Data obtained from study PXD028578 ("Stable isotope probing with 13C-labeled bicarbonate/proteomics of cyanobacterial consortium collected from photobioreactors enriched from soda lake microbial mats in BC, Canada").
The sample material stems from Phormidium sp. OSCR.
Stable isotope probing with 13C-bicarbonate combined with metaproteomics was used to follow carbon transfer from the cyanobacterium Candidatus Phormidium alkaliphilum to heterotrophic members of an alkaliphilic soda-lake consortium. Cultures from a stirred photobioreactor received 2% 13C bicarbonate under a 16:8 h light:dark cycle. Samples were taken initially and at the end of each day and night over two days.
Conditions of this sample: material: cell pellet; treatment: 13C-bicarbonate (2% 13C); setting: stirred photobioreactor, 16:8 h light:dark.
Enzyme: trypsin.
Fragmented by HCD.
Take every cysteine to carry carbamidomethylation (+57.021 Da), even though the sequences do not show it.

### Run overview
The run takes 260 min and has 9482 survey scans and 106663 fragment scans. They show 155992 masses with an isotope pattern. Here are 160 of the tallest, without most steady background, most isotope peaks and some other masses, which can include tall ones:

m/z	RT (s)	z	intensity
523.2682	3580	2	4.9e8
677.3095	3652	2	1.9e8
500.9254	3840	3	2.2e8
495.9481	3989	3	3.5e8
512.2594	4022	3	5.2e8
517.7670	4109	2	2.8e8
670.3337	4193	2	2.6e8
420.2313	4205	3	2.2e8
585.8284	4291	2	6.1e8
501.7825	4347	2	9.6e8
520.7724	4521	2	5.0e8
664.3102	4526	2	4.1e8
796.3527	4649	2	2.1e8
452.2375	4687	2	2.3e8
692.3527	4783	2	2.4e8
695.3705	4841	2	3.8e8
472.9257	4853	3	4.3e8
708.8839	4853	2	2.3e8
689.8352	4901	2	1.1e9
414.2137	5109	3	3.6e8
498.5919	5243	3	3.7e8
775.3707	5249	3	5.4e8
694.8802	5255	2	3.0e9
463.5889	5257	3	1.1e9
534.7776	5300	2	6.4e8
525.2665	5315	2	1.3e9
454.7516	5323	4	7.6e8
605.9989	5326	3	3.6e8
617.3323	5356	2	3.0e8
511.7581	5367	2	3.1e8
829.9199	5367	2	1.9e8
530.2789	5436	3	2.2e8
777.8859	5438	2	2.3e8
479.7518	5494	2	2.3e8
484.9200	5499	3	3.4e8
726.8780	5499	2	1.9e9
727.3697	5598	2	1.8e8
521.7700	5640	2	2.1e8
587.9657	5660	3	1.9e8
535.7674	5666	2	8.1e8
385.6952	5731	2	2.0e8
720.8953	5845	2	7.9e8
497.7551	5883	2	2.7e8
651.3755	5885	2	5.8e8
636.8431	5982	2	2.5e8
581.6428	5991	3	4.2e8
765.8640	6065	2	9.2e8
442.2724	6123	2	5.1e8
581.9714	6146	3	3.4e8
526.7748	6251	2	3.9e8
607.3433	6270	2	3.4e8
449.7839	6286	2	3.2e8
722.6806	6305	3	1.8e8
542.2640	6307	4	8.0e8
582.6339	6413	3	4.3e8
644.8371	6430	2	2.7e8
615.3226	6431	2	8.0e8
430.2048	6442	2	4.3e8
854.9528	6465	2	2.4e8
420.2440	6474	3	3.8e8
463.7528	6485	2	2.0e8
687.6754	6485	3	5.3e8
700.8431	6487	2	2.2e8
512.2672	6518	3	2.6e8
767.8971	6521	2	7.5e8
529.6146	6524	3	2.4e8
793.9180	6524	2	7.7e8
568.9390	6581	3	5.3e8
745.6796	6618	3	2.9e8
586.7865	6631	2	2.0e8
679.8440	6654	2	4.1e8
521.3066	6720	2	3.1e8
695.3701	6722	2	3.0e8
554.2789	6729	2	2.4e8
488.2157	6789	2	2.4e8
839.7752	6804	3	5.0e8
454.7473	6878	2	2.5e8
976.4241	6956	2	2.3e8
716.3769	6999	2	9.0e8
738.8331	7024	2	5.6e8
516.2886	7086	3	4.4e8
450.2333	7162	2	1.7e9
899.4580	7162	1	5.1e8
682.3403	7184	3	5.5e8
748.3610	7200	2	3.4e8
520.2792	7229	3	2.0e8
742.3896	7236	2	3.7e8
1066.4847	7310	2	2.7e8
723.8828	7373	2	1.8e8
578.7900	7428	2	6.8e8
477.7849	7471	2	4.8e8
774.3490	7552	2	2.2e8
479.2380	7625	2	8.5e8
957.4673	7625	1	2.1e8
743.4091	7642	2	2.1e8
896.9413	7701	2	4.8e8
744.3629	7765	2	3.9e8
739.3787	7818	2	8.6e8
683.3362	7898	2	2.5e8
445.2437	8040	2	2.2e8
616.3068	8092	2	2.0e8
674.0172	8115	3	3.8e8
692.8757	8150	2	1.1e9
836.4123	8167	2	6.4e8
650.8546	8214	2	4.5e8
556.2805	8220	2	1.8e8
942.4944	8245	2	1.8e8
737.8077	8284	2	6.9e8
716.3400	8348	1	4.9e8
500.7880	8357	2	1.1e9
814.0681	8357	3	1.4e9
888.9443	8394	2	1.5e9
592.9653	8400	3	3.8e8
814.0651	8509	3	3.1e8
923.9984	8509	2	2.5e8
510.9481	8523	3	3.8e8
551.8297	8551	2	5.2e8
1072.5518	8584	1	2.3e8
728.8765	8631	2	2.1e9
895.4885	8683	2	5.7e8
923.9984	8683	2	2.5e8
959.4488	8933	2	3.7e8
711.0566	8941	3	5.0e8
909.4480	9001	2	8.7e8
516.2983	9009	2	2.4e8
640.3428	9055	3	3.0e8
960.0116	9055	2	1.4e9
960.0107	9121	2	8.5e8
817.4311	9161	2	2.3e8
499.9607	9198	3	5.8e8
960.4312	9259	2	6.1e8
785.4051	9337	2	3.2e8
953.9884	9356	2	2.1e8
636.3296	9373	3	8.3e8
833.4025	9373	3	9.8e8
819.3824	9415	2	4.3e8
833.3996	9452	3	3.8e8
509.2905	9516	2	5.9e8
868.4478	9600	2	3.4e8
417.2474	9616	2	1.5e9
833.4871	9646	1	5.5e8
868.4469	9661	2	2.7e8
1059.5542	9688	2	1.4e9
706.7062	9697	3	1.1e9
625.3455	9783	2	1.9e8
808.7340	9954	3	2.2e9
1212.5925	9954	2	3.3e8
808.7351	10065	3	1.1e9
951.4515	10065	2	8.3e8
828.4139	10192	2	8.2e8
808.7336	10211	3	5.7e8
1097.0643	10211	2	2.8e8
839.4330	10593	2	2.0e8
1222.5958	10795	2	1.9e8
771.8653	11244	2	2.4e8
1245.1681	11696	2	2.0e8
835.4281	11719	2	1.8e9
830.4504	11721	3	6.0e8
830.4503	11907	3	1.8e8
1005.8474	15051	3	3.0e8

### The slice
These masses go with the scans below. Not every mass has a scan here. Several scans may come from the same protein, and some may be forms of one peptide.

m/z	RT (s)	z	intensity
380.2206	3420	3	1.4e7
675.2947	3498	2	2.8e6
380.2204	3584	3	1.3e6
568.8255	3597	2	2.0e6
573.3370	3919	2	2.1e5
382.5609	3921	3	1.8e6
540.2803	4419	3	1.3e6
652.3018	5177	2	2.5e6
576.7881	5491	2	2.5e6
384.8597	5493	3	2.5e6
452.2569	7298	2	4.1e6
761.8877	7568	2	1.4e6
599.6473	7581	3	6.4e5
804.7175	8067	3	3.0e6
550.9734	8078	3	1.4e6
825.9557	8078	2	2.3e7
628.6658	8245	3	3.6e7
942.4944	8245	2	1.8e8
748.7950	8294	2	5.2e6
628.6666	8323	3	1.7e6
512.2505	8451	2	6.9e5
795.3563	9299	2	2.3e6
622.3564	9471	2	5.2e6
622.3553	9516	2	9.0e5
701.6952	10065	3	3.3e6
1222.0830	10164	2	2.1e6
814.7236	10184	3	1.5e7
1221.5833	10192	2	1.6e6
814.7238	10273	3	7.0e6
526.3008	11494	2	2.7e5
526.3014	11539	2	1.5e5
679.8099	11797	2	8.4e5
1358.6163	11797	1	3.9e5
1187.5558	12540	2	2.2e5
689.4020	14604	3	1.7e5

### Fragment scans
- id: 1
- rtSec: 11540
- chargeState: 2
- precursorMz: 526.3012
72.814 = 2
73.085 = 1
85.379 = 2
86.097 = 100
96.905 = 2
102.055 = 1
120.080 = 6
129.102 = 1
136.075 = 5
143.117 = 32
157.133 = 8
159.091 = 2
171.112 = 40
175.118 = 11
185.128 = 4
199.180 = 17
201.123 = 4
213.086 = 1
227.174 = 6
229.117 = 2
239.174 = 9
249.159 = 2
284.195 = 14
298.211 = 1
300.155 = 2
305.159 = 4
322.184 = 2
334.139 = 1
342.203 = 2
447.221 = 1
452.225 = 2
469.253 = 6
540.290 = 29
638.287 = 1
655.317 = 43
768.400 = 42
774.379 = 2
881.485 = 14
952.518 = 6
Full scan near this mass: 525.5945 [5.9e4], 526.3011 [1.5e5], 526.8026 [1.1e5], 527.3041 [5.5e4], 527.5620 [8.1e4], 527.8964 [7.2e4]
Peptide matches: {"VAILDAFFR": 0.99}
Peak annotations: 86.097 -> imm(L/I) | 655.317 -> y5+ | 768.400 -> y6+ | 171.112 -> b2+ | 143.117 -> a2+ | 540.290 -> y4+ | 199.180 -> int. IL-CO | 284.195 -> b3+ | 881.485 -> y7+ | 175.118 -> y1+ | 157.133 -> int. AI-CO | 469.253 -> y3+ | 120.080 -> imm(F) | 227.174 -> int. IL | 952.518 -> y8+ | 201.123 -> int. LD-CO | 305.159 -> y2-NH3+ | 185.128 -> int. AI | 342.203 -> int. ILD | 322.184 -> y2+ | 229.117 -> int. LD | 300.155 -> int. LDA | 452.225 -> y3-NH3+ | 334.139 -> int. DAF | 298.211 -> int. AIL | 447.221 -> int. LDAF | 638.287 -> y5-NH3+

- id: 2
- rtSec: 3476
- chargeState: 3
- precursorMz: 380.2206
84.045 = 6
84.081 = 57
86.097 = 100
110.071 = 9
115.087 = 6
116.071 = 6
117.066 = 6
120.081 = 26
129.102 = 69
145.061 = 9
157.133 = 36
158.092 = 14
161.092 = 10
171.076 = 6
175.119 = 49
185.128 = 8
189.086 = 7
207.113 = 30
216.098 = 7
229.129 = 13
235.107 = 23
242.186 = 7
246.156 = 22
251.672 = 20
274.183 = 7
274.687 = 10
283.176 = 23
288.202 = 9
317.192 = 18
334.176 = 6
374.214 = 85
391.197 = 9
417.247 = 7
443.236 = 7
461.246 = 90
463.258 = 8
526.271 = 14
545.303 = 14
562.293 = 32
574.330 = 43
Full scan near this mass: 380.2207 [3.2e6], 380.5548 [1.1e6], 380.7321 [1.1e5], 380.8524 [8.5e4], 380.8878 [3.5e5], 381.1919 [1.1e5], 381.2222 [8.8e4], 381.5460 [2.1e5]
Peptide matches: {"IKSFVTSGAAR as its M+2 isotope": 0.98}
Peak annotations: 86.097 -> imm(L/I) | 461.246 -> y5+ | 374.214 -> y4+ | 84.081 -> imm(K-NH3) | 175.119 -> y1+ | 562.293 -> y6+ | 207.113 -> int. SF-CO | 120.081 -> imm(F) | 235.107 -> int. SF | 246.156 -> y2+ | 317.192 -> y3+ | 158.092 -> y1-NH3+ | 229.129 -> y2-NH3+ | 161.092 -> int. TS-CO | 145.061 -> int. SG | 443.236 -> y5-H2O+ | 216.098 -> int. SGA | 242.186 -> b2+ | 189.086 -> int. TS | 117.066 -> int. SG-CO | 171.076 -> int. TS-H2O | 334.176 -> int. SFV

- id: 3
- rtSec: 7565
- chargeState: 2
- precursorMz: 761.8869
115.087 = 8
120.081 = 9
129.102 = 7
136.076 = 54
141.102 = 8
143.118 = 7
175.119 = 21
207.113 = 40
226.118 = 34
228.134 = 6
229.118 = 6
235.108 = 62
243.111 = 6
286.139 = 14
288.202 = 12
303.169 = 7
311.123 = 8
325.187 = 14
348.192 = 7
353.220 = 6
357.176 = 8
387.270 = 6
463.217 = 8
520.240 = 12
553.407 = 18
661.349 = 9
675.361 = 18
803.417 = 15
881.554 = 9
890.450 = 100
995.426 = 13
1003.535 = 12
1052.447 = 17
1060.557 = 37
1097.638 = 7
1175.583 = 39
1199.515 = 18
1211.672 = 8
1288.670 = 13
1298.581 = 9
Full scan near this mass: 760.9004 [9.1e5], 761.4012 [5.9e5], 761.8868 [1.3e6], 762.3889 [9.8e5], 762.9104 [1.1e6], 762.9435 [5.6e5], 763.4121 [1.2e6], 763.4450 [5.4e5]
Peptide matches: {"YALDGISQCQVIR": 0.99}
Peak annotations: 890.450 -> y7+ | 235.108 -> b2+ | 136.076 -> imm(Y) | 207.113 -> a2+ | 1175.583 -> y10+ | 1060.557 -> y9+ | 175.119 -> y1+ | 675.361 -> y5+ | 803.417 -> y6+ | 286.139 -> int. LDG | 1288.670 -> y11+ | 520.240 -> b5+ | 1003.535 -> y8+ | 288.202 -> y2+ | 463.217 -> b4+ | 357.176 -> int. ALDG | 348.192 -> b3+ | 229.118 -> int. LD | 387.270 -> y3+ | 228.134 -> int. QV

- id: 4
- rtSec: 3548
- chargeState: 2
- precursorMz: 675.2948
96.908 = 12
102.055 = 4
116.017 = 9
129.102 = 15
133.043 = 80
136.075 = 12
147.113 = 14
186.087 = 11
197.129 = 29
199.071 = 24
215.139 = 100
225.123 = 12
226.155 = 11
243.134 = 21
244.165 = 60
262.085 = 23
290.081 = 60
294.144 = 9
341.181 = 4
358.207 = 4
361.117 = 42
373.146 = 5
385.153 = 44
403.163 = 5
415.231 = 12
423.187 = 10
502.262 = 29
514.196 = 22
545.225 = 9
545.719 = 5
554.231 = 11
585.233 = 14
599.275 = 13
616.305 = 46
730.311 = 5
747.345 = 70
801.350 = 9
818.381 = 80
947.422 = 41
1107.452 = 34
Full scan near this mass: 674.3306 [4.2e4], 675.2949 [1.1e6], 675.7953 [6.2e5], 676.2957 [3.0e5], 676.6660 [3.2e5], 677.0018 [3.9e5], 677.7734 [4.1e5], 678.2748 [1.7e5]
Peptide matches: unknown

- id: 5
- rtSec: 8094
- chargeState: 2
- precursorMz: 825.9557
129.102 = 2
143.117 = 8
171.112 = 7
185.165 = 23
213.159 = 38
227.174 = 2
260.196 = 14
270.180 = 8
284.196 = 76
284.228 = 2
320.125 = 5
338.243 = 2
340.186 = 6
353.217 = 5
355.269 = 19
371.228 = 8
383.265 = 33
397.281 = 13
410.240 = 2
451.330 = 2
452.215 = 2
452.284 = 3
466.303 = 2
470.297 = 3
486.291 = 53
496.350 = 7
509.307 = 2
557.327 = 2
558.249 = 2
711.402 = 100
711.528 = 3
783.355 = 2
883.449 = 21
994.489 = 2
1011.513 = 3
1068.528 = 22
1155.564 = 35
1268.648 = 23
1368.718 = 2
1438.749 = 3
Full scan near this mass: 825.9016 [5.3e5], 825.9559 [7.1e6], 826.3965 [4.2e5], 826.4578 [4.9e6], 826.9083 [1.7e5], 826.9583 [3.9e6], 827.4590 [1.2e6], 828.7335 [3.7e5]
Peptide matches: {"LVAVLSGQGDPGAPELK": 0.99}
Peak annotations: 711.402 -> y7+ | 284.196 -> b3+ | 486.291 -> y4+ | 213.159 -> b2+ | 1155.564 -> y12+ | 383.265 -> b4+ | 1268.648 -> y13+ | 185.165 -> a2+ | 1068.528 -> y11+ | 883.449 -> y9+ | 355.269 -> a4+ | 260.196 -> y2+ | 143.117 -> int. VA-CO | 270.180 -> int. VAV | 371.228 -> y3-H2O+ | 171.112 -> int. VA | 496.350 -> b5+ | 340.186 -> int. PEL | 1011.513 -> y10+ | 1438.749 -> y15+ | 452.215 -> int. PGAPE | 557.327 -> y5+ | 129.102 -> y1-H2O+ | 994.489 -> y10-NH3+

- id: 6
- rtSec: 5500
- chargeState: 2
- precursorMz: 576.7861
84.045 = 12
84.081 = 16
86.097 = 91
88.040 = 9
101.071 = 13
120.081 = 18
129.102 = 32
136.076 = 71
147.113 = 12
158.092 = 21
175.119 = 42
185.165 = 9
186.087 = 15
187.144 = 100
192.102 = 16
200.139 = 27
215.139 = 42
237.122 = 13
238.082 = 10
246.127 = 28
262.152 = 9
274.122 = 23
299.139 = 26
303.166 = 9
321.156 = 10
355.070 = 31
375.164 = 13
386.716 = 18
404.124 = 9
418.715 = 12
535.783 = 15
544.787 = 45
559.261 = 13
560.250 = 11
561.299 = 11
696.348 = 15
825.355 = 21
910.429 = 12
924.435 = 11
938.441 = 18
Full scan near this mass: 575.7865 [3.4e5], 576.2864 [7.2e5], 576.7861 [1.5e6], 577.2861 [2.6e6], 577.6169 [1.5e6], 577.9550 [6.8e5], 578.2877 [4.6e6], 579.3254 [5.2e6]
Peptide matches: {"TLICQDFQK": 0.90}
Peak annotations: 187.144 -> a2+ | 86.097 -> imm(L/I) | 215.139 -> b2+ | 129.102 -> y1-H2O+ | 825.355 -> y6+ | 120.081 -> imm(F) | 938.441 -> y7+ | 84.081 -> imm(K-NH3) | 101.071 -> imm(Q) | 84.045 -> imm(Q-NH3) | 147.113 -> y1+ | 88.040 -> imm(D) | 404.124 -> int. CQD

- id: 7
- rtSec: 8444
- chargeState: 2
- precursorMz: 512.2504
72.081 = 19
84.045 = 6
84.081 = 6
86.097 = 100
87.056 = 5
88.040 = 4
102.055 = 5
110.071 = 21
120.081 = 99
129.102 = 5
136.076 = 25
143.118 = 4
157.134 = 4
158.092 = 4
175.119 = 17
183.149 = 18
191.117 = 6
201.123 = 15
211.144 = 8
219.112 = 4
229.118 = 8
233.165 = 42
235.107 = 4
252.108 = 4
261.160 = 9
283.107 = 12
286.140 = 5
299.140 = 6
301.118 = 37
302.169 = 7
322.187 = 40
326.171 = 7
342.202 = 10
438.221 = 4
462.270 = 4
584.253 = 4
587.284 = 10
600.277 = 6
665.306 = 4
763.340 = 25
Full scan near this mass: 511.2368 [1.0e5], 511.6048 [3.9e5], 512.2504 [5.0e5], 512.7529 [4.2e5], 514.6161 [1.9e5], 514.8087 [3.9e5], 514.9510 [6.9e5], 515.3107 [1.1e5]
Peptide matches: {"FLYYDFR": 0.70}
Peak annotations: 86.097 -> imm(L/I) | 120.081 -> imm(F) | 233.165 -> a2+ | 322.187 -> y2+ | 763.340 -> y5+ | 136.076 -> imm(Y) | 175.119 -> y1+ | 587.284 -> b4+ | 261.160 -> b2+ | 600.277 -> y4+ | 88.040 -> imm(D) | 158.092 -> y1-NH3+

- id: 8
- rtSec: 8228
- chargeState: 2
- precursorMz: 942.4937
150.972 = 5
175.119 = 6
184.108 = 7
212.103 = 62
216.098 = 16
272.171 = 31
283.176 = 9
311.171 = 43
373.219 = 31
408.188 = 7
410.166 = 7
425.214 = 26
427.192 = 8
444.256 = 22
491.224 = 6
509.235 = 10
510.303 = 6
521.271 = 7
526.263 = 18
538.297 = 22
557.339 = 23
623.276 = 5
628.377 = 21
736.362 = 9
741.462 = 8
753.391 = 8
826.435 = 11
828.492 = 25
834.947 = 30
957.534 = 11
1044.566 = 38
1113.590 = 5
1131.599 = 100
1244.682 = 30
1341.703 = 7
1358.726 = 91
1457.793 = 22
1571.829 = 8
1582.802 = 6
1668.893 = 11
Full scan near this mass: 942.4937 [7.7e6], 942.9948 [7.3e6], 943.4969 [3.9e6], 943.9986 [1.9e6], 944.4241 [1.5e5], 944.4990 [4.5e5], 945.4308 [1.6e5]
Peptide matches: {"TNPNVNLSSESLALATPR": 0.99}
Peak annotations: 1131.599 -> y11+ | 1358.726 -> y13+ | 212.103 -> int. NP | 311.171 -> int. PNV | 1044.566 -> y10+ | 272.171 -> y2+ | 373.219 -> y3+ | 1244.682 -> y12+ | 834.947 -> y16++ | 425.214 -> int. NPNV | 828.492 -> y8+ | 557.339 -> y5+ | 444.256 -> y4+ | 1457.793 -> y14+ | 538.297 -> int. PNVNL | 628.377 -> y6+ | 526.263 -> b5+ | 216.098 -> b2+ | 826.435 -> y16-NH3++ | 957.534 -> y9+ | 1668.893 -> y16+ | 509.235 -> b5-NH3+ | 736.362 -> b7-NH3+ | 753.391 -> b7+ | 1571.829 -> y15+ | 741.462 -> y7+ | 427.192 -> b4+ | 410.166 -> b4-NH3+ | 184.108 -> int. NP-CO | 1341.703 -> y13-NH3+ | 175.119 -> y1+ | 623.276 -> b6-NH3+ | 1113.590 -> y11-H2O+

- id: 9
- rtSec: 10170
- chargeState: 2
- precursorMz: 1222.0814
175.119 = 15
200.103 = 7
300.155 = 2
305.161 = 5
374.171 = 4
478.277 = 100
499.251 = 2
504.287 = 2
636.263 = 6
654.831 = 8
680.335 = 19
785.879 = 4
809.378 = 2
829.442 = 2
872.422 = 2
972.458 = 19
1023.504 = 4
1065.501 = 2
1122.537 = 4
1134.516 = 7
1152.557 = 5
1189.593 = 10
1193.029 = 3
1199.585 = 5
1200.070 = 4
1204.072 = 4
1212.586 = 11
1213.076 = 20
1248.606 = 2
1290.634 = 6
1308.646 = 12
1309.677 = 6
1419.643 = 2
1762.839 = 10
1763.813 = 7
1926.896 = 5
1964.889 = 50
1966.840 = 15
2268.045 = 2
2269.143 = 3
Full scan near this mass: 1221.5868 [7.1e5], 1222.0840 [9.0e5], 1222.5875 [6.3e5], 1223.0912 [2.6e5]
Peptide matches: {"AQLGEPFEFDRETLESDGVFR as its M+1 isotope": 0.99}
Peak annotations: 478.277 -> y4+ | 1964.889 -> b17+ | 1213.076 -> parent-NH3++ | 680.335 -> y6+ | 972.458 -> y16++ | 175.119 -> y1+ | 1308.646 -> y11+ | 1212.586 -> parent-H2O++ | 1762.839 -> b15+ | 654.831 -> y11++ | 1134.516 -> b10+ | 200.103 -> b2+ | 636.263 -> int. PFEFD | 305.161 -> y2-NH3+ | 1926.896 -> y16-NH3+ | 1152.557 -> y10+ | 785.879 -> y13++ | 374.171 -> int. EPF | 1023.504 -> y9+ | 2268.045 -> b20+ | 1065.501 -> y18++ | 499.251 -> b5+ | 872.422 -> b8+ | 1419.643 -> b12+ | 809.378 -> y7+ | 300.155 -> int. LGE

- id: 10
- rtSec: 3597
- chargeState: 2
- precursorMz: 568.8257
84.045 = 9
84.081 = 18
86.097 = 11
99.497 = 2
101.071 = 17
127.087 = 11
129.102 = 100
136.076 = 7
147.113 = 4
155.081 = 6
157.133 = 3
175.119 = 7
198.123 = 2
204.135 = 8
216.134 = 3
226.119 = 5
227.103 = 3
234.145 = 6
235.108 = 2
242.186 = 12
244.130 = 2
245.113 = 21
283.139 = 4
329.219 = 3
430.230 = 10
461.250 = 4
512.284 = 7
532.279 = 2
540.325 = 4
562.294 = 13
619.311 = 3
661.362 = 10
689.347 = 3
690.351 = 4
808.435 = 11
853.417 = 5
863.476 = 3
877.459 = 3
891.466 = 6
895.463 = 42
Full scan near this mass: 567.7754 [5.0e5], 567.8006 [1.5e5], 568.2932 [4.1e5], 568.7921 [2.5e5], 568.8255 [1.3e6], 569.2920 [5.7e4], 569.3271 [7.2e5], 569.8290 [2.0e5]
Peptide matches: {"IKSFVTSGAAR": 0.99}
Peak annotations: 895.463 -> y9+ | 84.081 -> imm(K-NH3) | 562.294 -> y6+ | 242.186 -> b2+ | 808.435 -> y8+ | 86.097 -> imm(L/I) | 661.362 -> y7+ | 512.284 -> y10++ | 175.119 -> y1+ | 461.250 -> y5+ | 877.459 -> y9-H2O+ | 329.219 -> b3+

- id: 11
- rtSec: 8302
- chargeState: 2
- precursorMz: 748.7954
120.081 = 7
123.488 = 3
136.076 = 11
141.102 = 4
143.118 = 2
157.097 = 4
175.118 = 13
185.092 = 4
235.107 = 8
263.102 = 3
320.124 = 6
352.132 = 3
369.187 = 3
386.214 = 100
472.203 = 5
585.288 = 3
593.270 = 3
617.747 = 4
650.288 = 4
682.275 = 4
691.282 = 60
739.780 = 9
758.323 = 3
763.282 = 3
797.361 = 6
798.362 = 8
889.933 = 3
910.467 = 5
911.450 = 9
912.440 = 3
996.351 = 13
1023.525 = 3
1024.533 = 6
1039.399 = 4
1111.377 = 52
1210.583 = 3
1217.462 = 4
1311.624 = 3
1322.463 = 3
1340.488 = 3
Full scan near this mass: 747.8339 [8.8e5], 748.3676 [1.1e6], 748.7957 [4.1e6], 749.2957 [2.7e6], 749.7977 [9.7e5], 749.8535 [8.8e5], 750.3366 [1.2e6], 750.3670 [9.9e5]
Peptide matches: not identified

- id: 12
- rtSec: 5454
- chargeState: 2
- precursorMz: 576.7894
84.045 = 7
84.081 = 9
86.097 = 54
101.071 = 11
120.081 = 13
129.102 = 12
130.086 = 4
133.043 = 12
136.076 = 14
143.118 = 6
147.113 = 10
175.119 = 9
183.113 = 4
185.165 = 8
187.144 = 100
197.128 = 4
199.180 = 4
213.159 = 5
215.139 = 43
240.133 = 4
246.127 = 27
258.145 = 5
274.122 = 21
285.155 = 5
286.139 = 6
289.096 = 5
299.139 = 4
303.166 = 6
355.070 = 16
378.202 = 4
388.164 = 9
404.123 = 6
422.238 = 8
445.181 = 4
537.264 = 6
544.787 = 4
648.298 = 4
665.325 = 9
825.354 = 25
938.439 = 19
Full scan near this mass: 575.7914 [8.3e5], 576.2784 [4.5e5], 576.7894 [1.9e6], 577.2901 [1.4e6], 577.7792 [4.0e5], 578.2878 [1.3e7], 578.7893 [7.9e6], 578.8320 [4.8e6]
The same precursor as scan 6. Recurring here: that scan's b2+, y1+, y6+ and y7+.
Peptide matches: {"TLICQDFQK": 0.99}
Peak annotations: 187.144 -> a2+ | 86.097 -> imm(L/I) | 215.139 -> b2+ | 246.127 -> int. IC-CO | 825.354 -> y6+ | 274.122 -> int. IC | 938.439 -> y7+ | 120.081 -> imm(F) | 129.102 -> y1-H2O+ | 133.043 -> imm(C(cam)) | 101.071 -> imm(Q) | 147.113 -> y1+ | 665.325 -> y5+ | 84.081 -> imm(K-NH3) | 422.238 -> y3+ | 84.045 -> imm(Q-NH3) | 404.123 -> int. CQD | 537.264 -> y4+ | 258.145 -> y2-NH3+ | 289.096 -> int. CQ | 130.086 -> y1-NH3+ | 648.298 -> y5-NH3+ | 197.128 -> b2-H2O+

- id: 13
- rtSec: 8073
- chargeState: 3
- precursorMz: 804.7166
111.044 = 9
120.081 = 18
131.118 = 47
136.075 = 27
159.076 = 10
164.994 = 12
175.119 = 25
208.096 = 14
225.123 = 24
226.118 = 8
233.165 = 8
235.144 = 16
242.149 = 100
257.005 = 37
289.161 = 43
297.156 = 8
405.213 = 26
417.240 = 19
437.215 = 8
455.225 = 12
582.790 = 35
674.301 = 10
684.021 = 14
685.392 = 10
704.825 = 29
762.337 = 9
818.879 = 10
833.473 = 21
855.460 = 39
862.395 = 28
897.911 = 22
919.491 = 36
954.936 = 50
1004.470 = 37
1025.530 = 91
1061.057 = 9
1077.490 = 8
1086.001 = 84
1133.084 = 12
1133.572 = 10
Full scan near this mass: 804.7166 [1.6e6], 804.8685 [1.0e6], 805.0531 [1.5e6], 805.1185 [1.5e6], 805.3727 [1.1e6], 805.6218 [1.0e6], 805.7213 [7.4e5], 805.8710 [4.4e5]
Peptide matches: {"LQYVNASLDEDSEDFRNQLR": 0.99}
Peak annotations: 242.149 -> b2+ | 1086.001 -> y18++ | 954.936 -> y16++ | 1004.470 -> y17++ | 582.790 -> y9++ | 704.825 -> y11++ | 862.395 -> y14++ | 136.075 -> imm(Y) | 405.213 -> b3+ | 175.119 -> y1+ | 225.123 -> b2-NH3+ | 897.911 -> y15++ | 833.473 -> y6+ | 417.240 -> y6++ | 120.081 -> imm(F) | 818.879 -> y13++ | 159.076 -> int. AS | 762.337 -> y12++ | 1077.490 -> y18-NH3++

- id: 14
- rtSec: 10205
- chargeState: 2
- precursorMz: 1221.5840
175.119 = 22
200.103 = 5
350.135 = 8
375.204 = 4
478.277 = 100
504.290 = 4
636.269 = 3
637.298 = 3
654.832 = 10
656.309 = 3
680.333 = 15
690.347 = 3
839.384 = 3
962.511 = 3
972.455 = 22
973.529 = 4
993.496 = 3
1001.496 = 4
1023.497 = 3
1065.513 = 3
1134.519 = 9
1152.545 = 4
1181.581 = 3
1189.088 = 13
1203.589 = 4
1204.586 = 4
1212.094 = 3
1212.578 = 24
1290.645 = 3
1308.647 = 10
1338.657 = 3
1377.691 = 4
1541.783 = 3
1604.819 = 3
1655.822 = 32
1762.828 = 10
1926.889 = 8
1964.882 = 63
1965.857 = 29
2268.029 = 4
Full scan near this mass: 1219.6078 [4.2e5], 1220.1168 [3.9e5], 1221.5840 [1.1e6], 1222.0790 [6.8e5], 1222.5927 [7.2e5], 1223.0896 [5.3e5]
Peptide matches: {"AQLGEPFEFDRETLESDGVFR": 0.90}
Peak annotations: 478.277 -> y4+ | 1964.882 -> b17+ | 1212.578 -> parent-H2O++ | 175.119 -> y1+ | 972.455 -> y16++ | 680.333 -> y6+ | 1762.828 -> b15+ | 1308.647 -> y11+ | 654.832 -> y11++ | 1134.519 -> b10+ | 1926.889 -> y16-NH3+ | 200.103 -> b2+ | 1152.545 -> y10+ | 2268.029 -> b20+ | 1290.645 -> y11-H2O+ | 1065.513 -> y18++ | 636.269 -> int. PFEFD | 637.298 -> b11-NH3++ | 1023.497 -> y9+

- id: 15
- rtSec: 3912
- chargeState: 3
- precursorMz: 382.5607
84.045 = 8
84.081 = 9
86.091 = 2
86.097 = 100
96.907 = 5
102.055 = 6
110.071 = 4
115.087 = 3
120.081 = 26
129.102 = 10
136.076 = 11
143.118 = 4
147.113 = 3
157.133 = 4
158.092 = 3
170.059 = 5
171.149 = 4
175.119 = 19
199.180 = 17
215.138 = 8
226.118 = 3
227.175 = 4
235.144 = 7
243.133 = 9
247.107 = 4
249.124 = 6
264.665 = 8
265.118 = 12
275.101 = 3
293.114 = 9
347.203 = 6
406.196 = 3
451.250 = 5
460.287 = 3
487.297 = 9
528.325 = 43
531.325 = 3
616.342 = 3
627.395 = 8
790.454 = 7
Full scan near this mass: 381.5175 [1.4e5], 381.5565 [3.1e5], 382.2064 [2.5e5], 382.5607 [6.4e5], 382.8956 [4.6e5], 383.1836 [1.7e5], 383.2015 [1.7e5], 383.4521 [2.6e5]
Peptide matches: {"IIEYVPQKR": 0.99}
Peak annotations: 86.097 -> imm(L/I) | 528.325 -> y4+ | 175.119 -> y1+ | 199.180 -> a2+ | 265.118 -> int. EY-CO | 136.076 -> imm(Y) | 243.133 -> int. IE | 293.114 -> int. EY | 84.081 -> imm(K-NH3) | 264.665 -> y4++ | 627.395 -> y5+ | 215.138 -> int. IE-CO | 84.045 -> imm(E-H2O) | 790.454 -> y6+ | 102.055 -> imm(E) | 451.250 -> y7-H2O++ | 227.175 -> b2+ | 406.196 -> int. IEY | 226.118 -> int. PQ | 158.092 -> y1-NH3+ | 275.101 -> int. EY-H2O

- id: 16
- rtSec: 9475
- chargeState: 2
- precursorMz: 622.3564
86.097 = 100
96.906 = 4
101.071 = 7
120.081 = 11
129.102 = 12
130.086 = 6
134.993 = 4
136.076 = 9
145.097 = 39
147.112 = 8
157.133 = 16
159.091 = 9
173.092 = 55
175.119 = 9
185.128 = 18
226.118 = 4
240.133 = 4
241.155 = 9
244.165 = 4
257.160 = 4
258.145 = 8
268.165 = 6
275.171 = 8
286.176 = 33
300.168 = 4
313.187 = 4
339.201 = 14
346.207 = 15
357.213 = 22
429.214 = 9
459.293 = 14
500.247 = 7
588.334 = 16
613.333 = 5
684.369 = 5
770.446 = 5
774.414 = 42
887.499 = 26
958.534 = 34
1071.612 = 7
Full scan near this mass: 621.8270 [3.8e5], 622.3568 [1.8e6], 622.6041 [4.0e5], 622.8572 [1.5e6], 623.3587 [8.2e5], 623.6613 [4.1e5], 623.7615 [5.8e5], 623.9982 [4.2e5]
Peptide matches: {"TAIALWELAQK": 0.99}
Peak annotations: 86.097 -> imm(L/I) | 173.092 -> b2+ | 774.414 -> y6+ | 145.097 -> a2+ | 958.534 -> y8+ | 286.176 -> b3+ | 887.499 -> y7+ | 357.213 -> b4+ | 185.128 -> int. AI | 157.133 -> int. AI-CO | 588.334 -> y5+ | 346.207 -> y3+ | 339.201 -> b4-H2O+ | 459.293 -> y4+ | 129.102 -> y1-H2O+ | 429.214 -> int. LWE | 159.091 -> imm(W) | 147.112 -> y1+ | 258.145 -> y2-NH3+ | 275.171 -> y2+ | 101.071 -> imm(Q) | 500.247 -> int. ALWE | 1071.612 -> y9+ | 130.086 -> y1-NH3+ | 268.165 -> b3-H2O+ | 300.168 -> int. LW | 313.187 -> int. LAQ | 257.160 -> y2-H2O+

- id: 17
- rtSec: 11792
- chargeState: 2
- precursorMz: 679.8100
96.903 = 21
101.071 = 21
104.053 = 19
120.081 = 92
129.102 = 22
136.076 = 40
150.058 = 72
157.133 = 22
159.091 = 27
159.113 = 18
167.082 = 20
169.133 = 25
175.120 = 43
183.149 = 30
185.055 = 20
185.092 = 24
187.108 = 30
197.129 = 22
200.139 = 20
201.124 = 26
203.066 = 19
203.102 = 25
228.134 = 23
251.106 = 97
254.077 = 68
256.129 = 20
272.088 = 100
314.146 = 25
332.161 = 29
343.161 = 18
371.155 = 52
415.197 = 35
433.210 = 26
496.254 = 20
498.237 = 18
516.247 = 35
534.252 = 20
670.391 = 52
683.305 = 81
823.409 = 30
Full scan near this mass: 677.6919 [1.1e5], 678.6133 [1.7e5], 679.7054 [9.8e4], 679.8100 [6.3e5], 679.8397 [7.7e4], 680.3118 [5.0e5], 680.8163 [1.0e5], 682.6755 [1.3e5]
Peptide matches: {"DSSVSSLPSFTTM": 0.85}
Peak annotations: 272.088 -> b3-H2O+ | 251.106 -> y2+ | 120.081 -> imm(F) | 683.305 -> y6+ | 150.058 -> y1+ | 371.155 -> b4-H2O+ | 332.161 -> int. PSF | 433.210 -> int. PSFT | 534.252 -> int. PSFTT | 185.055 -> b2-H2O+ | 203.066 -> b2+ | 104.053 -> imm(M)

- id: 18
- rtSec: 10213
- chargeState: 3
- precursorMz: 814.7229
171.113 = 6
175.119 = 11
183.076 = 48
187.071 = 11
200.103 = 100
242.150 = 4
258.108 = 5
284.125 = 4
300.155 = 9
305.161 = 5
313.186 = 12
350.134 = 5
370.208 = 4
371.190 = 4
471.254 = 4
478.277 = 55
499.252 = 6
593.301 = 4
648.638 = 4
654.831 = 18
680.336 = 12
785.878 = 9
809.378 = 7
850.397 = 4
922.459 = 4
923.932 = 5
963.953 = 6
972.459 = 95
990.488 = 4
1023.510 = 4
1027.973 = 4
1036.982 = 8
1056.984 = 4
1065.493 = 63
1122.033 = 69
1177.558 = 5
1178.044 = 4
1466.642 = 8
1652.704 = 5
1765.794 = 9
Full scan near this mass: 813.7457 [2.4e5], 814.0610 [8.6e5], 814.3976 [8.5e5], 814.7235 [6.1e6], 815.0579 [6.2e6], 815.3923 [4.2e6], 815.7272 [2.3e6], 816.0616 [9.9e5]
The same neutral mass as scan 14, at another charge and at about the same time. Recurring here: scan 14's b2+, y1+, y4+, y6+, y9+, y11++, y16++ and y18++.
Peptide matches: {"AQLGEPFEFDRETLESDGVFR": 0.99}
Peak annotations: 200.103 -> b2+ | 972.459 -> y16++ | 1122.033 -> y19++ | 1065.493 -> y18++ | 478.277 -> y4+ | 183.076 -> b2-NH3+ | 654.831 -> y11++ | 313.186 -> b3+ | 680.336 -> y6+ | 187.071 -> int. GE | 175.119 -> y1+ | 785.878 -> y13++ | 300.155 -> int. LGE | 1036.982 -> y17++ | 809.378 -> y7+ | 963.953 -> y16-NH3++ | 171.113 -> int. LG | 499.252 -> b5+ | 923.932 -> y15++ | 305.161 -> y2-NH3+ | 1177.558 -> y20-NH3++ | 1056.984 -> y18-NH3++ | 370.208 -> b4+ | 922.459 -> y8+ | 1023.510 -> y9+ | 593.301 -> y5+ | 850.397 -> y14++ | 284.125 -> int. GEP | 242.150 -> int. QL | 471.254 -> a5+ | 1027.973 -> y17-H2O++

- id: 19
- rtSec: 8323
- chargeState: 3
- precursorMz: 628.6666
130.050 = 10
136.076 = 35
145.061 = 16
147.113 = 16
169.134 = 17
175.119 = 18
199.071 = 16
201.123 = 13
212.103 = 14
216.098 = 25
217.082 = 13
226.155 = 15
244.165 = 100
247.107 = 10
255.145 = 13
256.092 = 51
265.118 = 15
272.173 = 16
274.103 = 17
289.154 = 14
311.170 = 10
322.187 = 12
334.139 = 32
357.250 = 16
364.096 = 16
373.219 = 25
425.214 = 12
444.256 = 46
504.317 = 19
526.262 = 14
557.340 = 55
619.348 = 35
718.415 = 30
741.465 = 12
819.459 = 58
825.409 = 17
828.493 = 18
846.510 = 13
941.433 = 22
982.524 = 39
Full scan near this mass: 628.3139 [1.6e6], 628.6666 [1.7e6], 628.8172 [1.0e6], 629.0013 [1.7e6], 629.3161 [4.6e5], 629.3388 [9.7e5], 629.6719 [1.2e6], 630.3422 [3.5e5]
The same neutral mass as scan 8, at another charge, but 2 min later. The peaks in common include scan 8's b5+, y1+, y2+, y3+, y4+, y5+, y7+ and y8+.
Peptide matches: {"TNPNVNLSSESLALATPR": 0.99}
Peak annotations: 557.340 -> y5+ | 444.256 -> y4+ | 373.219 -> y3+ | 216.098 -> b2+ | 828.493 -> y8+ | 175.119 -> y1+ | 199.071 -> b2-NH3+ | 272.173 -> y2+ | 526.262 -> b5+ | 255.145 -> y2-NH3+ | 741.465 -> y7+ | 425.214 -> int. NPNV | 311.170 -> int. PNV

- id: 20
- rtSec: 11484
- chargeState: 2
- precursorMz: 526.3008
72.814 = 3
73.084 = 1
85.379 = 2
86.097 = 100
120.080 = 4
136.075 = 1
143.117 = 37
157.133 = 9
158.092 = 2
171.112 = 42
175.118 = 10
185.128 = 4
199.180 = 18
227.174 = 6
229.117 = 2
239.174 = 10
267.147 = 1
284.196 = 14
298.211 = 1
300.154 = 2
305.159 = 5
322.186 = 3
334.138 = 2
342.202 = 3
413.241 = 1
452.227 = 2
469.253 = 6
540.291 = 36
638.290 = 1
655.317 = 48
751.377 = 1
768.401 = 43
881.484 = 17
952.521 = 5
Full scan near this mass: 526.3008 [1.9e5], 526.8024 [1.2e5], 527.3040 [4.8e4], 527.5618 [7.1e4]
The same precursor as scan 1. Shared peaks include scan 1's y1+, y2+, y3+, y4+, y5+, y6+, y7+ and y8+.
Peptide matches: {"VAILDAFFR": 0.99}
Peak annotations: 86.097 -> imm(L/I) | 655.317 -> y5+ | 768.401 -> y6+ | 171.112 -> b2+ | 143.117 -> a2+ | 540.291 -> y4+ | 199.180 -> int. IL-CO | 881.484 -> y7+ | 284.196 -> b3+ | 175.118 -> y1+ | 157.133 -> int. AI-CO | 227.174 -> int. IL | 469.253 -> y3+ | 305.159 -> y2-NH3+ | 952.521 -> y8+ | 120.080 -> imm(F) | 185.128 -> int. AI | 322.186 -> y2+ | 342.202 -> int. ILD | 452.227 -> y3-NH3+ | 334.138 -> int. DAF | 229.117 -> int. LD | 300.154 -> int. LDA | 158.092 -> y1-NH3+ | 638.290 -> y5-NH3+ | 298.211 -> int. AIL | 751.377 -> y6-NH3+

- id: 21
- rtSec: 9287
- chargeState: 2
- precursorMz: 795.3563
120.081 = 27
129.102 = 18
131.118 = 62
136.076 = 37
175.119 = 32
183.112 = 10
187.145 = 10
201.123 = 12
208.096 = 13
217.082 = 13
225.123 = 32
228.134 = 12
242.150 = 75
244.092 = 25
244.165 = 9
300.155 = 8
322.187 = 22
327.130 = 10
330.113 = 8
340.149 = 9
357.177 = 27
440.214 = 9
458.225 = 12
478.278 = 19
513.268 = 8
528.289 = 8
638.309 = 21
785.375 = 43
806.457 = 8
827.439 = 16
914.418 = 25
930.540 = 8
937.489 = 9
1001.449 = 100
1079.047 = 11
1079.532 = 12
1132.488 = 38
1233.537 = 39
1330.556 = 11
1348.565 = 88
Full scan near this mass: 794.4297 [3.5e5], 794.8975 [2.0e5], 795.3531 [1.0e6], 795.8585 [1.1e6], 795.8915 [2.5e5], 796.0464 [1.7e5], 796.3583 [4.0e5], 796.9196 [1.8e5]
Peptide matches: {"LQDTMSEFCGVFR": 0.99}
Peak annotations: 1001.449 -> y8+ | 1348.565 -> y11+ | 242.150 -> b2+ | 785.375 -> y6+ | 1233.537 -> y10+ | 1132.488 -> y9+ | 225.123 -> b2-NH3+ | 175.119 -> y1+ | 357.177 -> b3+ | 120.081 -> imm(F) | 244.092 -> int. QD | 914.418 -> y7+ | 322.187 -> y2+ | 638.309 -> y5+ | 478.278 -> y4+ | 217.082 -> int. DT | 458.225 -> b4+ | 1330.556 -> y11-H2O+ | 440.214 -> b4-H2O+ | 340.149 -> b3-NH3+

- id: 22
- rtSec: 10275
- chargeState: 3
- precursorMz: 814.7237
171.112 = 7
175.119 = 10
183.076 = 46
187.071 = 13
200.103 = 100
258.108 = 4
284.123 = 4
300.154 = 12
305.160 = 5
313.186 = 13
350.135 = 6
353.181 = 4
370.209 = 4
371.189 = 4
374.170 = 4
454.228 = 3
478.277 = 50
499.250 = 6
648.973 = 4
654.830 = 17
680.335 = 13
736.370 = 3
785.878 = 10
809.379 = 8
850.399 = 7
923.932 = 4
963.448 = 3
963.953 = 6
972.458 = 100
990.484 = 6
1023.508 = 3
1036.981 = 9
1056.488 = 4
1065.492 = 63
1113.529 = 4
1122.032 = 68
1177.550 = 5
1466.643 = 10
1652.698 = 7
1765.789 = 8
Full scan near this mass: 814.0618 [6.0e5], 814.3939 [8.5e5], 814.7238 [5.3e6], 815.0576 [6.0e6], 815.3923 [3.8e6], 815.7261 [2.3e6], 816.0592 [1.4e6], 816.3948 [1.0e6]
The same precursor as scan 18. The peaks in common include that scan's y11++, y13++, y14++, y15++, y16++, y17++, y18++ and y19++.
Peptide matches: {"AQLGEPFEFDRETLESDGVFR": 0.99}
Peak annotations: 200.103 -> b2+ | 972.458 -> y16++ | 1122.032 -> y19++ | 1065.492 -> y18++ | 478.277 -> y4+ | 183.076 -> b2-NH3+ | 654.830 -> y11++ | 313.186 -> b3+ | 680.335 -> y6+ | 187.071 -> int. GE | 300.154 -> int. LGE | 175.119 -> y1+ | 785.878 -> y13++ | 1036.981 -> y17++ | 809.379 -> y7+ | 171.112 -> int. LG | 850.399 -> y14++ | 499.250 -> b5+ | 963.953 -> y16-NH3++ | 1177.550 -> y20-NH3++ | 305.160 -> y2-NH3+ | 353.181 -> b4-NH3+ | 923.932 -> y15++ | 370.209 -> b4+ | 284.123 -> int. GEP | 1113.529 -> y19-NH3++ | 1056.488 -> y18-H2O++ | 374.170 -> int. EPF | 1023.508 -> y9+ | 963.448 -> y16-H2O++

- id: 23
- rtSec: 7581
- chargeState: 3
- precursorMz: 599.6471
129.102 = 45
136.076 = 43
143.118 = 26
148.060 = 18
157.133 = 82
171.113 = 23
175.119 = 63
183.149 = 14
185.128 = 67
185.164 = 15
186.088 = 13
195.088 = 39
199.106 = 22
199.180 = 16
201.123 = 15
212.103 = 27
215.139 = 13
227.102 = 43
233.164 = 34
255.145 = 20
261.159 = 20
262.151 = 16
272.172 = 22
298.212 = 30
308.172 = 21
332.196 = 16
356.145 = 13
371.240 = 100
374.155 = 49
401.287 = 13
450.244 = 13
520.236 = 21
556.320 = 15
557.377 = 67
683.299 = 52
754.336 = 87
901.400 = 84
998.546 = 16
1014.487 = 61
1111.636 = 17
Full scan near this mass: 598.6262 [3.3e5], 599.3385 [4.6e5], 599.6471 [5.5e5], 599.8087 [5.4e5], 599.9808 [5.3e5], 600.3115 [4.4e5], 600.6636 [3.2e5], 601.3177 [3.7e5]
Peptide matches: {"GHILNLGHGVLPNTPEE": 0.90}
Peak annotations: 374.155 -> y3+ | 195.088 -> b2+ | 308.172 -> b3+ | 148.060 -> y1+ | 1111.636 -> b11+ | 998.546 -> b10+ | 556.320 -> b11++ | 450.244 -> b9++ | 356.145 -> y3-H2O+

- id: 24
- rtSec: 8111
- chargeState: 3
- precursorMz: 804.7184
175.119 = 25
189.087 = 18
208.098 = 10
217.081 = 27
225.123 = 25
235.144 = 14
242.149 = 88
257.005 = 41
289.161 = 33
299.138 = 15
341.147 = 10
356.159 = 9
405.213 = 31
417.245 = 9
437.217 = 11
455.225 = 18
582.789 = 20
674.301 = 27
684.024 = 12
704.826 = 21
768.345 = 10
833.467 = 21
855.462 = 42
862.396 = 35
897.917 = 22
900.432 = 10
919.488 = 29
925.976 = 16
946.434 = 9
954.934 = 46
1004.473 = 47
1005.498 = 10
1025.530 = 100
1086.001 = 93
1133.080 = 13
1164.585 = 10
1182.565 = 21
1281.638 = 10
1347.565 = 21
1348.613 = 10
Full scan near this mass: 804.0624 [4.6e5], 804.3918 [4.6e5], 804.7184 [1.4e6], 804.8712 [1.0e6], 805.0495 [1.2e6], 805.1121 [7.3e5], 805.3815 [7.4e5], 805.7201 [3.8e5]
The same precursor as scan 13. Recurring here: scan 13's y6++, y9++, y11++, y14++, y15++, y16++, y17++ and y18++.
Peptide matches: {"LQYVNASLDEDSEDFRNQLR": 0.90}
Peak annotations: 1086.001 -> y18++ | 242.149 -> b2+ | 1004.473 -> y17++ | 954.934 -> y16++ | 862.396 -> y14++ | 405.213 -> b3+ | 217.081 -> int. SE | 225.123 -> b2-NH3+ | 175.119 -> y1+ | 897.917 -> y15++ | 833.467 -> y6+ | 704.826 -> y11++ | 582.789 -> y9++ | 189.087 -> int. SE-CO | 1164.585 -> y9+ | 417.245 -> y6++ | 946.434 -> y16-NH3++

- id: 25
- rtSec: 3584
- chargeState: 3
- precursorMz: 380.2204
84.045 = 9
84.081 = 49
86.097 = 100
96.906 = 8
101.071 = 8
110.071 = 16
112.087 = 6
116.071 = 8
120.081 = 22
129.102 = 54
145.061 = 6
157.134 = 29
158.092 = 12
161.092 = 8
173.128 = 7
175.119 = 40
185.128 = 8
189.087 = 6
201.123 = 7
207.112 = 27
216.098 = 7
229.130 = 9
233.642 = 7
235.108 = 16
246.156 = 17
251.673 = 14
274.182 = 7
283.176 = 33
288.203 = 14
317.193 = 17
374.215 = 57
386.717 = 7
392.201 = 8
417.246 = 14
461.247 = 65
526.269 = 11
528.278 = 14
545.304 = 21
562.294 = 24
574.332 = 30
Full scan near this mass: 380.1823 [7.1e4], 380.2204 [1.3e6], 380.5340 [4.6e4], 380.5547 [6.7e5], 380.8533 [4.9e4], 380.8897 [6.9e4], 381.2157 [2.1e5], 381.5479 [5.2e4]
Peptide matches: {"IKSFVTSGAAR as its M+2 isotope": 0.98}
Peak annotations: 86.097 -> imm(L/I) | 461.247 -> y5+ | 374.215 -> y4+ | 84.081 -> imm(K-NH3) | 175.119 -> y1+ | 207.112 -> int. SF-CO | 562.294 -> y6+ | 120.081 -> imm(F) | 317.193 -> y3+ | 246.156 -> y2+ | 235.108 -> int. SF | 158.092 -> y1-NH3+ | 229.130 -> y2-NH3+ | 161.092 -> int. TS-CO | 173.128 -> int. VT-CO | 216.098 -> int. SGA | 201.123 -> int. VT | 112.087 -> imm(R-NH3) | 189.087 -> int. TS | 145.061 -> int. SG

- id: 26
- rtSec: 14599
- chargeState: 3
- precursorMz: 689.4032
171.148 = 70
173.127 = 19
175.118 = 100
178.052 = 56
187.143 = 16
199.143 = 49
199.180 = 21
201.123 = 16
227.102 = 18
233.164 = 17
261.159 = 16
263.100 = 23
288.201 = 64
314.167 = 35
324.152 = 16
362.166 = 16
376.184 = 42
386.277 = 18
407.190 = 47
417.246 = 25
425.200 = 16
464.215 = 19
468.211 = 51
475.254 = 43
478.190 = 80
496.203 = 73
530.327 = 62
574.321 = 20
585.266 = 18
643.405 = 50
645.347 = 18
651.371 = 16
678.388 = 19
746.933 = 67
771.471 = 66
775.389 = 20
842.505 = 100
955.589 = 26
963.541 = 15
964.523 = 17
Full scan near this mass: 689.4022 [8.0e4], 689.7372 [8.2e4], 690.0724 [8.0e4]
Peptide matches: {"VVDFLPPETLLAQLIELR": 0.99}
Peak annotations: 842.505 -> y7+ | 175.118 -> y1+ | 171.148 -> a2+ | 746.933 -> y13++ | 771.471 -> y6+ | 288.201 -> y2+ | 530.327 -> y4+ | 643.405 -> y5+ | 199.143 -> b2+ | 475.254 -> int. VDFL | 376.184 -> int. DFL | 314.167 -> b3+ | 955.589 -> y8+ | 417.246 -> y3+ | 263.100 -> int. DF | 574.321 -> b5+ | 227.102 -> int. PE | 233.164 -> int. FL-CO | 261.159 -> int. FL | 425.200 -> int. PPET | 651.371 -> int. PPETLL | 324.152 -> int. PPE | 362.166 -> int. VDF

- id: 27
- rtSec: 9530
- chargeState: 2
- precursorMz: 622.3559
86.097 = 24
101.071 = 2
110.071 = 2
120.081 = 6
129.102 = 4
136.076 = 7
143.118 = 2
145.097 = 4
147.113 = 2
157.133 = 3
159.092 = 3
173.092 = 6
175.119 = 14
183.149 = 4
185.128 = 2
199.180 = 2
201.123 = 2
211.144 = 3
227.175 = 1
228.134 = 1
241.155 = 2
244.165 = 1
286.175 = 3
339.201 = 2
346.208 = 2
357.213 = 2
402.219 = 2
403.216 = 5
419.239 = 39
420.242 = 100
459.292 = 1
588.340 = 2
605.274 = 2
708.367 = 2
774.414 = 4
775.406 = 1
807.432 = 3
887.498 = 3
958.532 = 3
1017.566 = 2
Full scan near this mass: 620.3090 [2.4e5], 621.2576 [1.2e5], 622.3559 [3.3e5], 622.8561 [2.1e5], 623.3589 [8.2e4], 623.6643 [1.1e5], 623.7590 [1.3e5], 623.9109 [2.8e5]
The same precursor as scan 16. Shared peaks include that scan's b4+, y1+, y3+, y4+, y5+, y6+, y7+ and y8+.
Peptide matches: {"TAIALWELAQK": 0.99}
Peak annotations: 86.097 -> imm(L/I) | 173.092 -> b2+ | 145.097 -> a2+ | 774.414 -> y6+ | 129.102 -> y1-H2O+ | 958.532 -> y8+ | 286.175 -> b3+ | 159.092 -> imm(W) | 887.498 -> y7+ | 101.071 -> imm(Q) | 357.213 -> b4+ | 346.208 -> y3+ | 339.201 -> b4-H2O+ | 147.113 -> y1+ | 588.340 -> y5+ | 459.292 -> y4+

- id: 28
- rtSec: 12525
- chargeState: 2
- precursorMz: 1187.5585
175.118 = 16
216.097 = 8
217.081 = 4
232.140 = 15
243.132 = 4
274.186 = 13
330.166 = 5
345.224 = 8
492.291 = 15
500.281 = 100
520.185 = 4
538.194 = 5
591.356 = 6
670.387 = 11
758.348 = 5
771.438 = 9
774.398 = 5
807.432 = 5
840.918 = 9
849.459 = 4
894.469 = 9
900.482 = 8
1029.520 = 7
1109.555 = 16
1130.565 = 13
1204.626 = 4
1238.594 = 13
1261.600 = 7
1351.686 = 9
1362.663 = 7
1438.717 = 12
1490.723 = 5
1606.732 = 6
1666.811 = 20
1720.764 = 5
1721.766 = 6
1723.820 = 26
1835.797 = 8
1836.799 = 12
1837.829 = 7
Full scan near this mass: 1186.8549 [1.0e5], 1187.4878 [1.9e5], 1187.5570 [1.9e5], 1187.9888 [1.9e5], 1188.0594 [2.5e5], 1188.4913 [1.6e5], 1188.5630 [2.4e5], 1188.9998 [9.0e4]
Peptide matches: {"FGMSDLGPMSLESQSSEVFLGR": 0.99}
Peak annotations: 1723.820 -> y16+ | 1666.811 -> y15+ | 175.118 -> y1+ | 1109.555 -> y10+ | 492.291 -> y4+ | 232.140 -> y2+ | 1238.594 -> y11+ | 1438.717 -> y13+ | 1351.686 -> y12+ | 894.469 -> y8+ | 345.224 -> y3+ | 591.356 -> y5+ | 538.194 -> b5+ | 807.432 -> y7+ | 330.166 -> int. SLE | 520.185 -> b5-H2O+

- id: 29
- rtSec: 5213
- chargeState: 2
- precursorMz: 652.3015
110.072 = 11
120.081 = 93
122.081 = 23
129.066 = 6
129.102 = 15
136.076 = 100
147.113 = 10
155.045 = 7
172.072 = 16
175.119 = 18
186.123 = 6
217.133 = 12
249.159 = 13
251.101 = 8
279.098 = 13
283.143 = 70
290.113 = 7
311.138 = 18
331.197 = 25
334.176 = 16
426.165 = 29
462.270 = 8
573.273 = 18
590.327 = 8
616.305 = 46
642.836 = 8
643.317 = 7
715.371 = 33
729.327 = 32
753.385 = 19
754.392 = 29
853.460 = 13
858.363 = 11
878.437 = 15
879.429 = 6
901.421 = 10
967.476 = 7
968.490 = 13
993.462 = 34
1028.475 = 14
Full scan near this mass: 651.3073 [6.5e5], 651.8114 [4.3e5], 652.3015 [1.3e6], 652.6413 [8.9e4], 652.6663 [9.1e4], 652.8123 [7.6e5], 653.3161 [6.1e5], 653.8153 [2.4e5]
Peptide matches: {"FYDYVGNNPSK": 0.99}
Peak annotations: 136.076 -> imm(Y) | 120.081 -> imm(F) | 283.143 -> a2+ | 616.305 -> y6+ | 993.462 -> y9+ | 715.371 -> y7+ | 426.165 -> b3+ | 331.197 -> y3+ | 311.138 -> b2+ | 172.072 -> int. GN | 878.437 -> y8+ | 129.102 -> y1-H2O+ | 279.098 -> int. YD | 147.113 -> y1+ | 251.101 -> int. YD-CO

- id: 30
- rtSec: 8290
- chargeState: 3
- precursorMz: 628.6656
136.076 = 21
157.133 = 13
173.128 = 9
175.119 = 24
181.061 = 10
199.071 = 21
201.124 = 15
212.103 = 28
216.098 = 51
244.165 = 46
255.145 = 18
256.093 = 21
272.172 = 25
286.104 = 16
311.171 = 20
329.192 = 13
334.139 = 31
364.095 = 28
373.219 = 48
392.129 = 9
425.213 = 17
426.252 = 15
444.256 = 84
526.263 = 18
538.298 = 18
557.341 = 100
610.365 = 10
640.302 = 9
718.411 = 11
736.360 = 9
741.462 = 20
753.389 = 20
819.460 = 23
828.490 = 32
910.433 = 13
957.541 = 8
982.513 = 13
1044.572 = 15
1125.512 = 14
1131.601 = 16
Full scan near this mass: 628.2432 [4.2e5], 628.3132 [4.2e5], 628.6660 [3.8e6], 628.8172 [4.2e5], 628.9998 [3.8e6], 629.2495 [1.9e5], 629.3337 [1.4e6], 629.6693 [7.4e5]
The same neutral mass as scan 8, in a different charge state. Recurring here: that scan's y3+, y4+, y5+, y7+, y8+, y9+, y10+ and y11+.
Peptide matches: {"TNPNVNLSSESLALATPR": 0.99}
Peak annotations: 557.341 -> y5+ | 444.256 -> y4+ | 216.098 -> b2+ | 373.219 -> y3+ | 828.490 -> y8+ | 212.103 -> int. NP | 272.172 -> y2+ | 175.119 -> y1+ | 199.071 -> b2-NH3+ | 741.462 -> y7+ | 311.171 -> int. PNV | 753.389 -> b7+ | 255.145 -> y2-NH3+ | 538.298 -> int. PNVNL | 526.263 -> b5+ | 425.213 -> int. NPNV | 1131.601 -> y11+ | 201.124 -> int. LS | 1044.572 -> y10+ | 1125.512 -> b11-H2O+ | 910.433 -> b9-NH3+ | 610.365 -> y6-H2O+ | 736.360 -> b7-NH3+ | 640.302 -> b6+ | 173.128 -> int. LS-CO | 957.541 -> y9+

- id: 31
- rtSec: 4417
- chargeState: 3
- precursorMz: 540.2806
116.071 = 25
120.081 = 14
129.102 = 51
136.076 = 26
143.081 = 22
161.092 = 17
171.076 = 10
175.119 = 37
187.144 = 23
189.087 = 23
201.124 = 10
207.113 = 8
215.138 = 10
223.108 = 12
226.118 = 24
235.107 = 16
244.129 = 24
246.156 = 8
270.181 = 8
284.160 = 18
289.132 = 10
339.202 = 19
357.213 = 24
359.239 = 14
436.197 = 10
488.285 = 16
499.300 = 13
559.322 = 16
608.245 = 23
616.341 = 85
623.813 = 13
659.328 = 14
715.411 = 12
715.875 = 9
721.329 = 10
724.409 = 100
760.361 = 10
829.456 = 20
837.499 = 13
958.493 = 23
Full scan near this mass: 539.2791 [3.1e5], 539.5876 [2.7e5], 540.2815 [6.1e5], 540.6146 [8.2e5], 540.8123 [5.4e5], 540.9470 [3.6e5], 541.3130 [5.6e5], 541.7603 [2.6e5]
Peptide matches: {"STLACKENVGAEIAR": 0.99}
Peak annotations: 616.341 -> y6+ | 175.119 -> y1+ | 189.087 -> b2+ | 958.493 -> y9+ | 829.456 -> y8+ | 284.160 -> b3-H2O+ | 161.092 -> a2+ | 559.322 -> y5+ | 488.285 -> y4+ | 359.239 -> y3+ | 659.328 -> y12++ | 623.813 -> y11++ | 715.411 -> y7+ | 171.076 -> b2-H2O+ | 715.875 -> y13++ | 246.156 -> y2+

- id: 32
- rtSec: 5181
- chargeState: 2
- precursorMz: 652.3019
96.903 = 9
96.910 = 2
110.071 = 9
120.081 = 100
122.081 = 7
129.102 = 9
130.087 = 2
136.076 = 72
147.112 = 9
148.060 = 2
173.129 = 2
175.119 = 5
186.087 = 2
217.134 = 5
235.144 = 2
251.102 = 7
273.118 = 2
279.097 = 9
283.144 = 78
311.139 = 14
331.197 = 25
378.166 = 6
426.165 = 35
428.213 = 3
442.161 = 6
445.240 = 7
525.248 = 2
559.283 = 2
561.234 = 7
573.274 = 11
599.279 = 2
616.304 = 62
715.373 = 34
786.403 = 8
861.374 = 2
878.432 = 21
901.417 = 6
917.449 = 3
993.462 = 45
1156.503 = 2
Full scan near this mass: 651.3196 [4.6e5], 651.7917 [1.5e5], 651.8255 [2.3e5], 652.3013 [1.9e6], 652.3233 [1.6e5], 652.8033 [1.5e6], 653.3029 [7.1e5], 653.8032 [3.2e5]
Same precursor as scan 29. Shared peaks include that scan's b2+, b3+, y1+, y3+, y6+, y7+, y8+ and y9+.
Peptide matches: {"FYDYVGNNPSK": 0.99}
Peak annotations: 120.081 -> imm(F) | 283.144 -> a2+ | 136.076 -> imm(Y) | 616.304 -> y6+ | 993.462 -> y9+ | 426.165 -> b3+ | 715.373 -> y7+ | 331.197 -> y3+ | 878.432 -> y8+ | 311.139 -> b2+ | 279.097 -> int. YD | 129.102 -> y1-H2O+ | 147.112 -> y1+ | 251.102 -> int. YD-CO | 445.240 -> y4+ | 442.161 -> int. YDY | 378.166 -> int. DYV | 428.213 -> y4-NH3+ | 559.283 -> y5+ | 599.279 -> y6-NH3+ | 130.087 -> y1-NH3+

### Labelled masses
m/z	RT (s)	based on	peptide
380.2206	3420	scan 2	IKSFVTSGAAR as its M+2 isotope
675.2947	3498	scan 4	unlabelled
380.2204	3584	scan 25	IKSFVTSGAAR as its M+2 isotope
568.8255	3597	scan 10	IKSFVTSGAAR
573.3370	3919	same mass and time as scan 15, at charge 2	IIEYVPQKR
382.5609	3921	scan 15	IIEYVPQKR
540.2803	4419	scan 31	STLACKENVGAEIAR
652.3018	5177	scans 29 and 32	FYDYVGNNPSK
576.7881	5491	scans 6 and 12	TLICQDFQK
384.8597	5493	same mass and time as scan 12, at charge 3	TLICQDFQK
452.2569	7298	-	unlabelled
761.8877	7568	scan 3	YALDGISQCQVIR
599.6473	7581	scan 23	GHILNLGHGVLPNTPEE
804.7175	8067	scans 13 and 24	LQYVNASLDEDSEDFRNQLR
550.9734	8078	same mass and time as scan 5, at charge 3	LVAVLSGQGDPGAPELK
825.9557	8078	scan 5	LVAVLSGQGDPGAPELK
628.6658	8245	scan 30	TNPNVNLSSESLALATPR
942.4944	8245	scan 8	TNPNVNLSSESLALATPR
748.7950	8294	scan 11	unlabelled
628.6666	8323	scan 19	TNPNVNLSSESLALATPR
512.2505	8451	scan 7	FLYYDFR (uncertain)
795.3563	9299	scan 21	LQDTMSEFCGVFR
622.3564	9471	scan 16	TAIALWELAQK
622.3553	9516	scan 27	TAIALWELAQK
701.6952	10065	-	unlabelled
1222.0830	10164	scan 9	AQLGEPFEFDRETLESDGVFR as its M+1 isotope
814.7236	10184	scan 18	AQLGEPFEFDRETLESDGVFR
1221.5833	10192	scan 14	AQLGEPFEFDRETLESDGVFR
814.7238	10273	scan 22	AQLGEPFEFDRETLESDGVFR
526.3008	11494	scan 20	VAILDAFFR
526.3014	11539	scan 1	VAILDAFFR
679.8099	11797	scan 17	DSSVSSLPSFTTM
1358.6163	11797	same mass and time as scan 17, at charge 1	DSSVSSLPSFTTM
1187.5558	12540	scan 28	FGMSDLGPMSLESQSSEVFLGR
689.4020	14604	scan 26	VVDFLPPETLLAQLIELR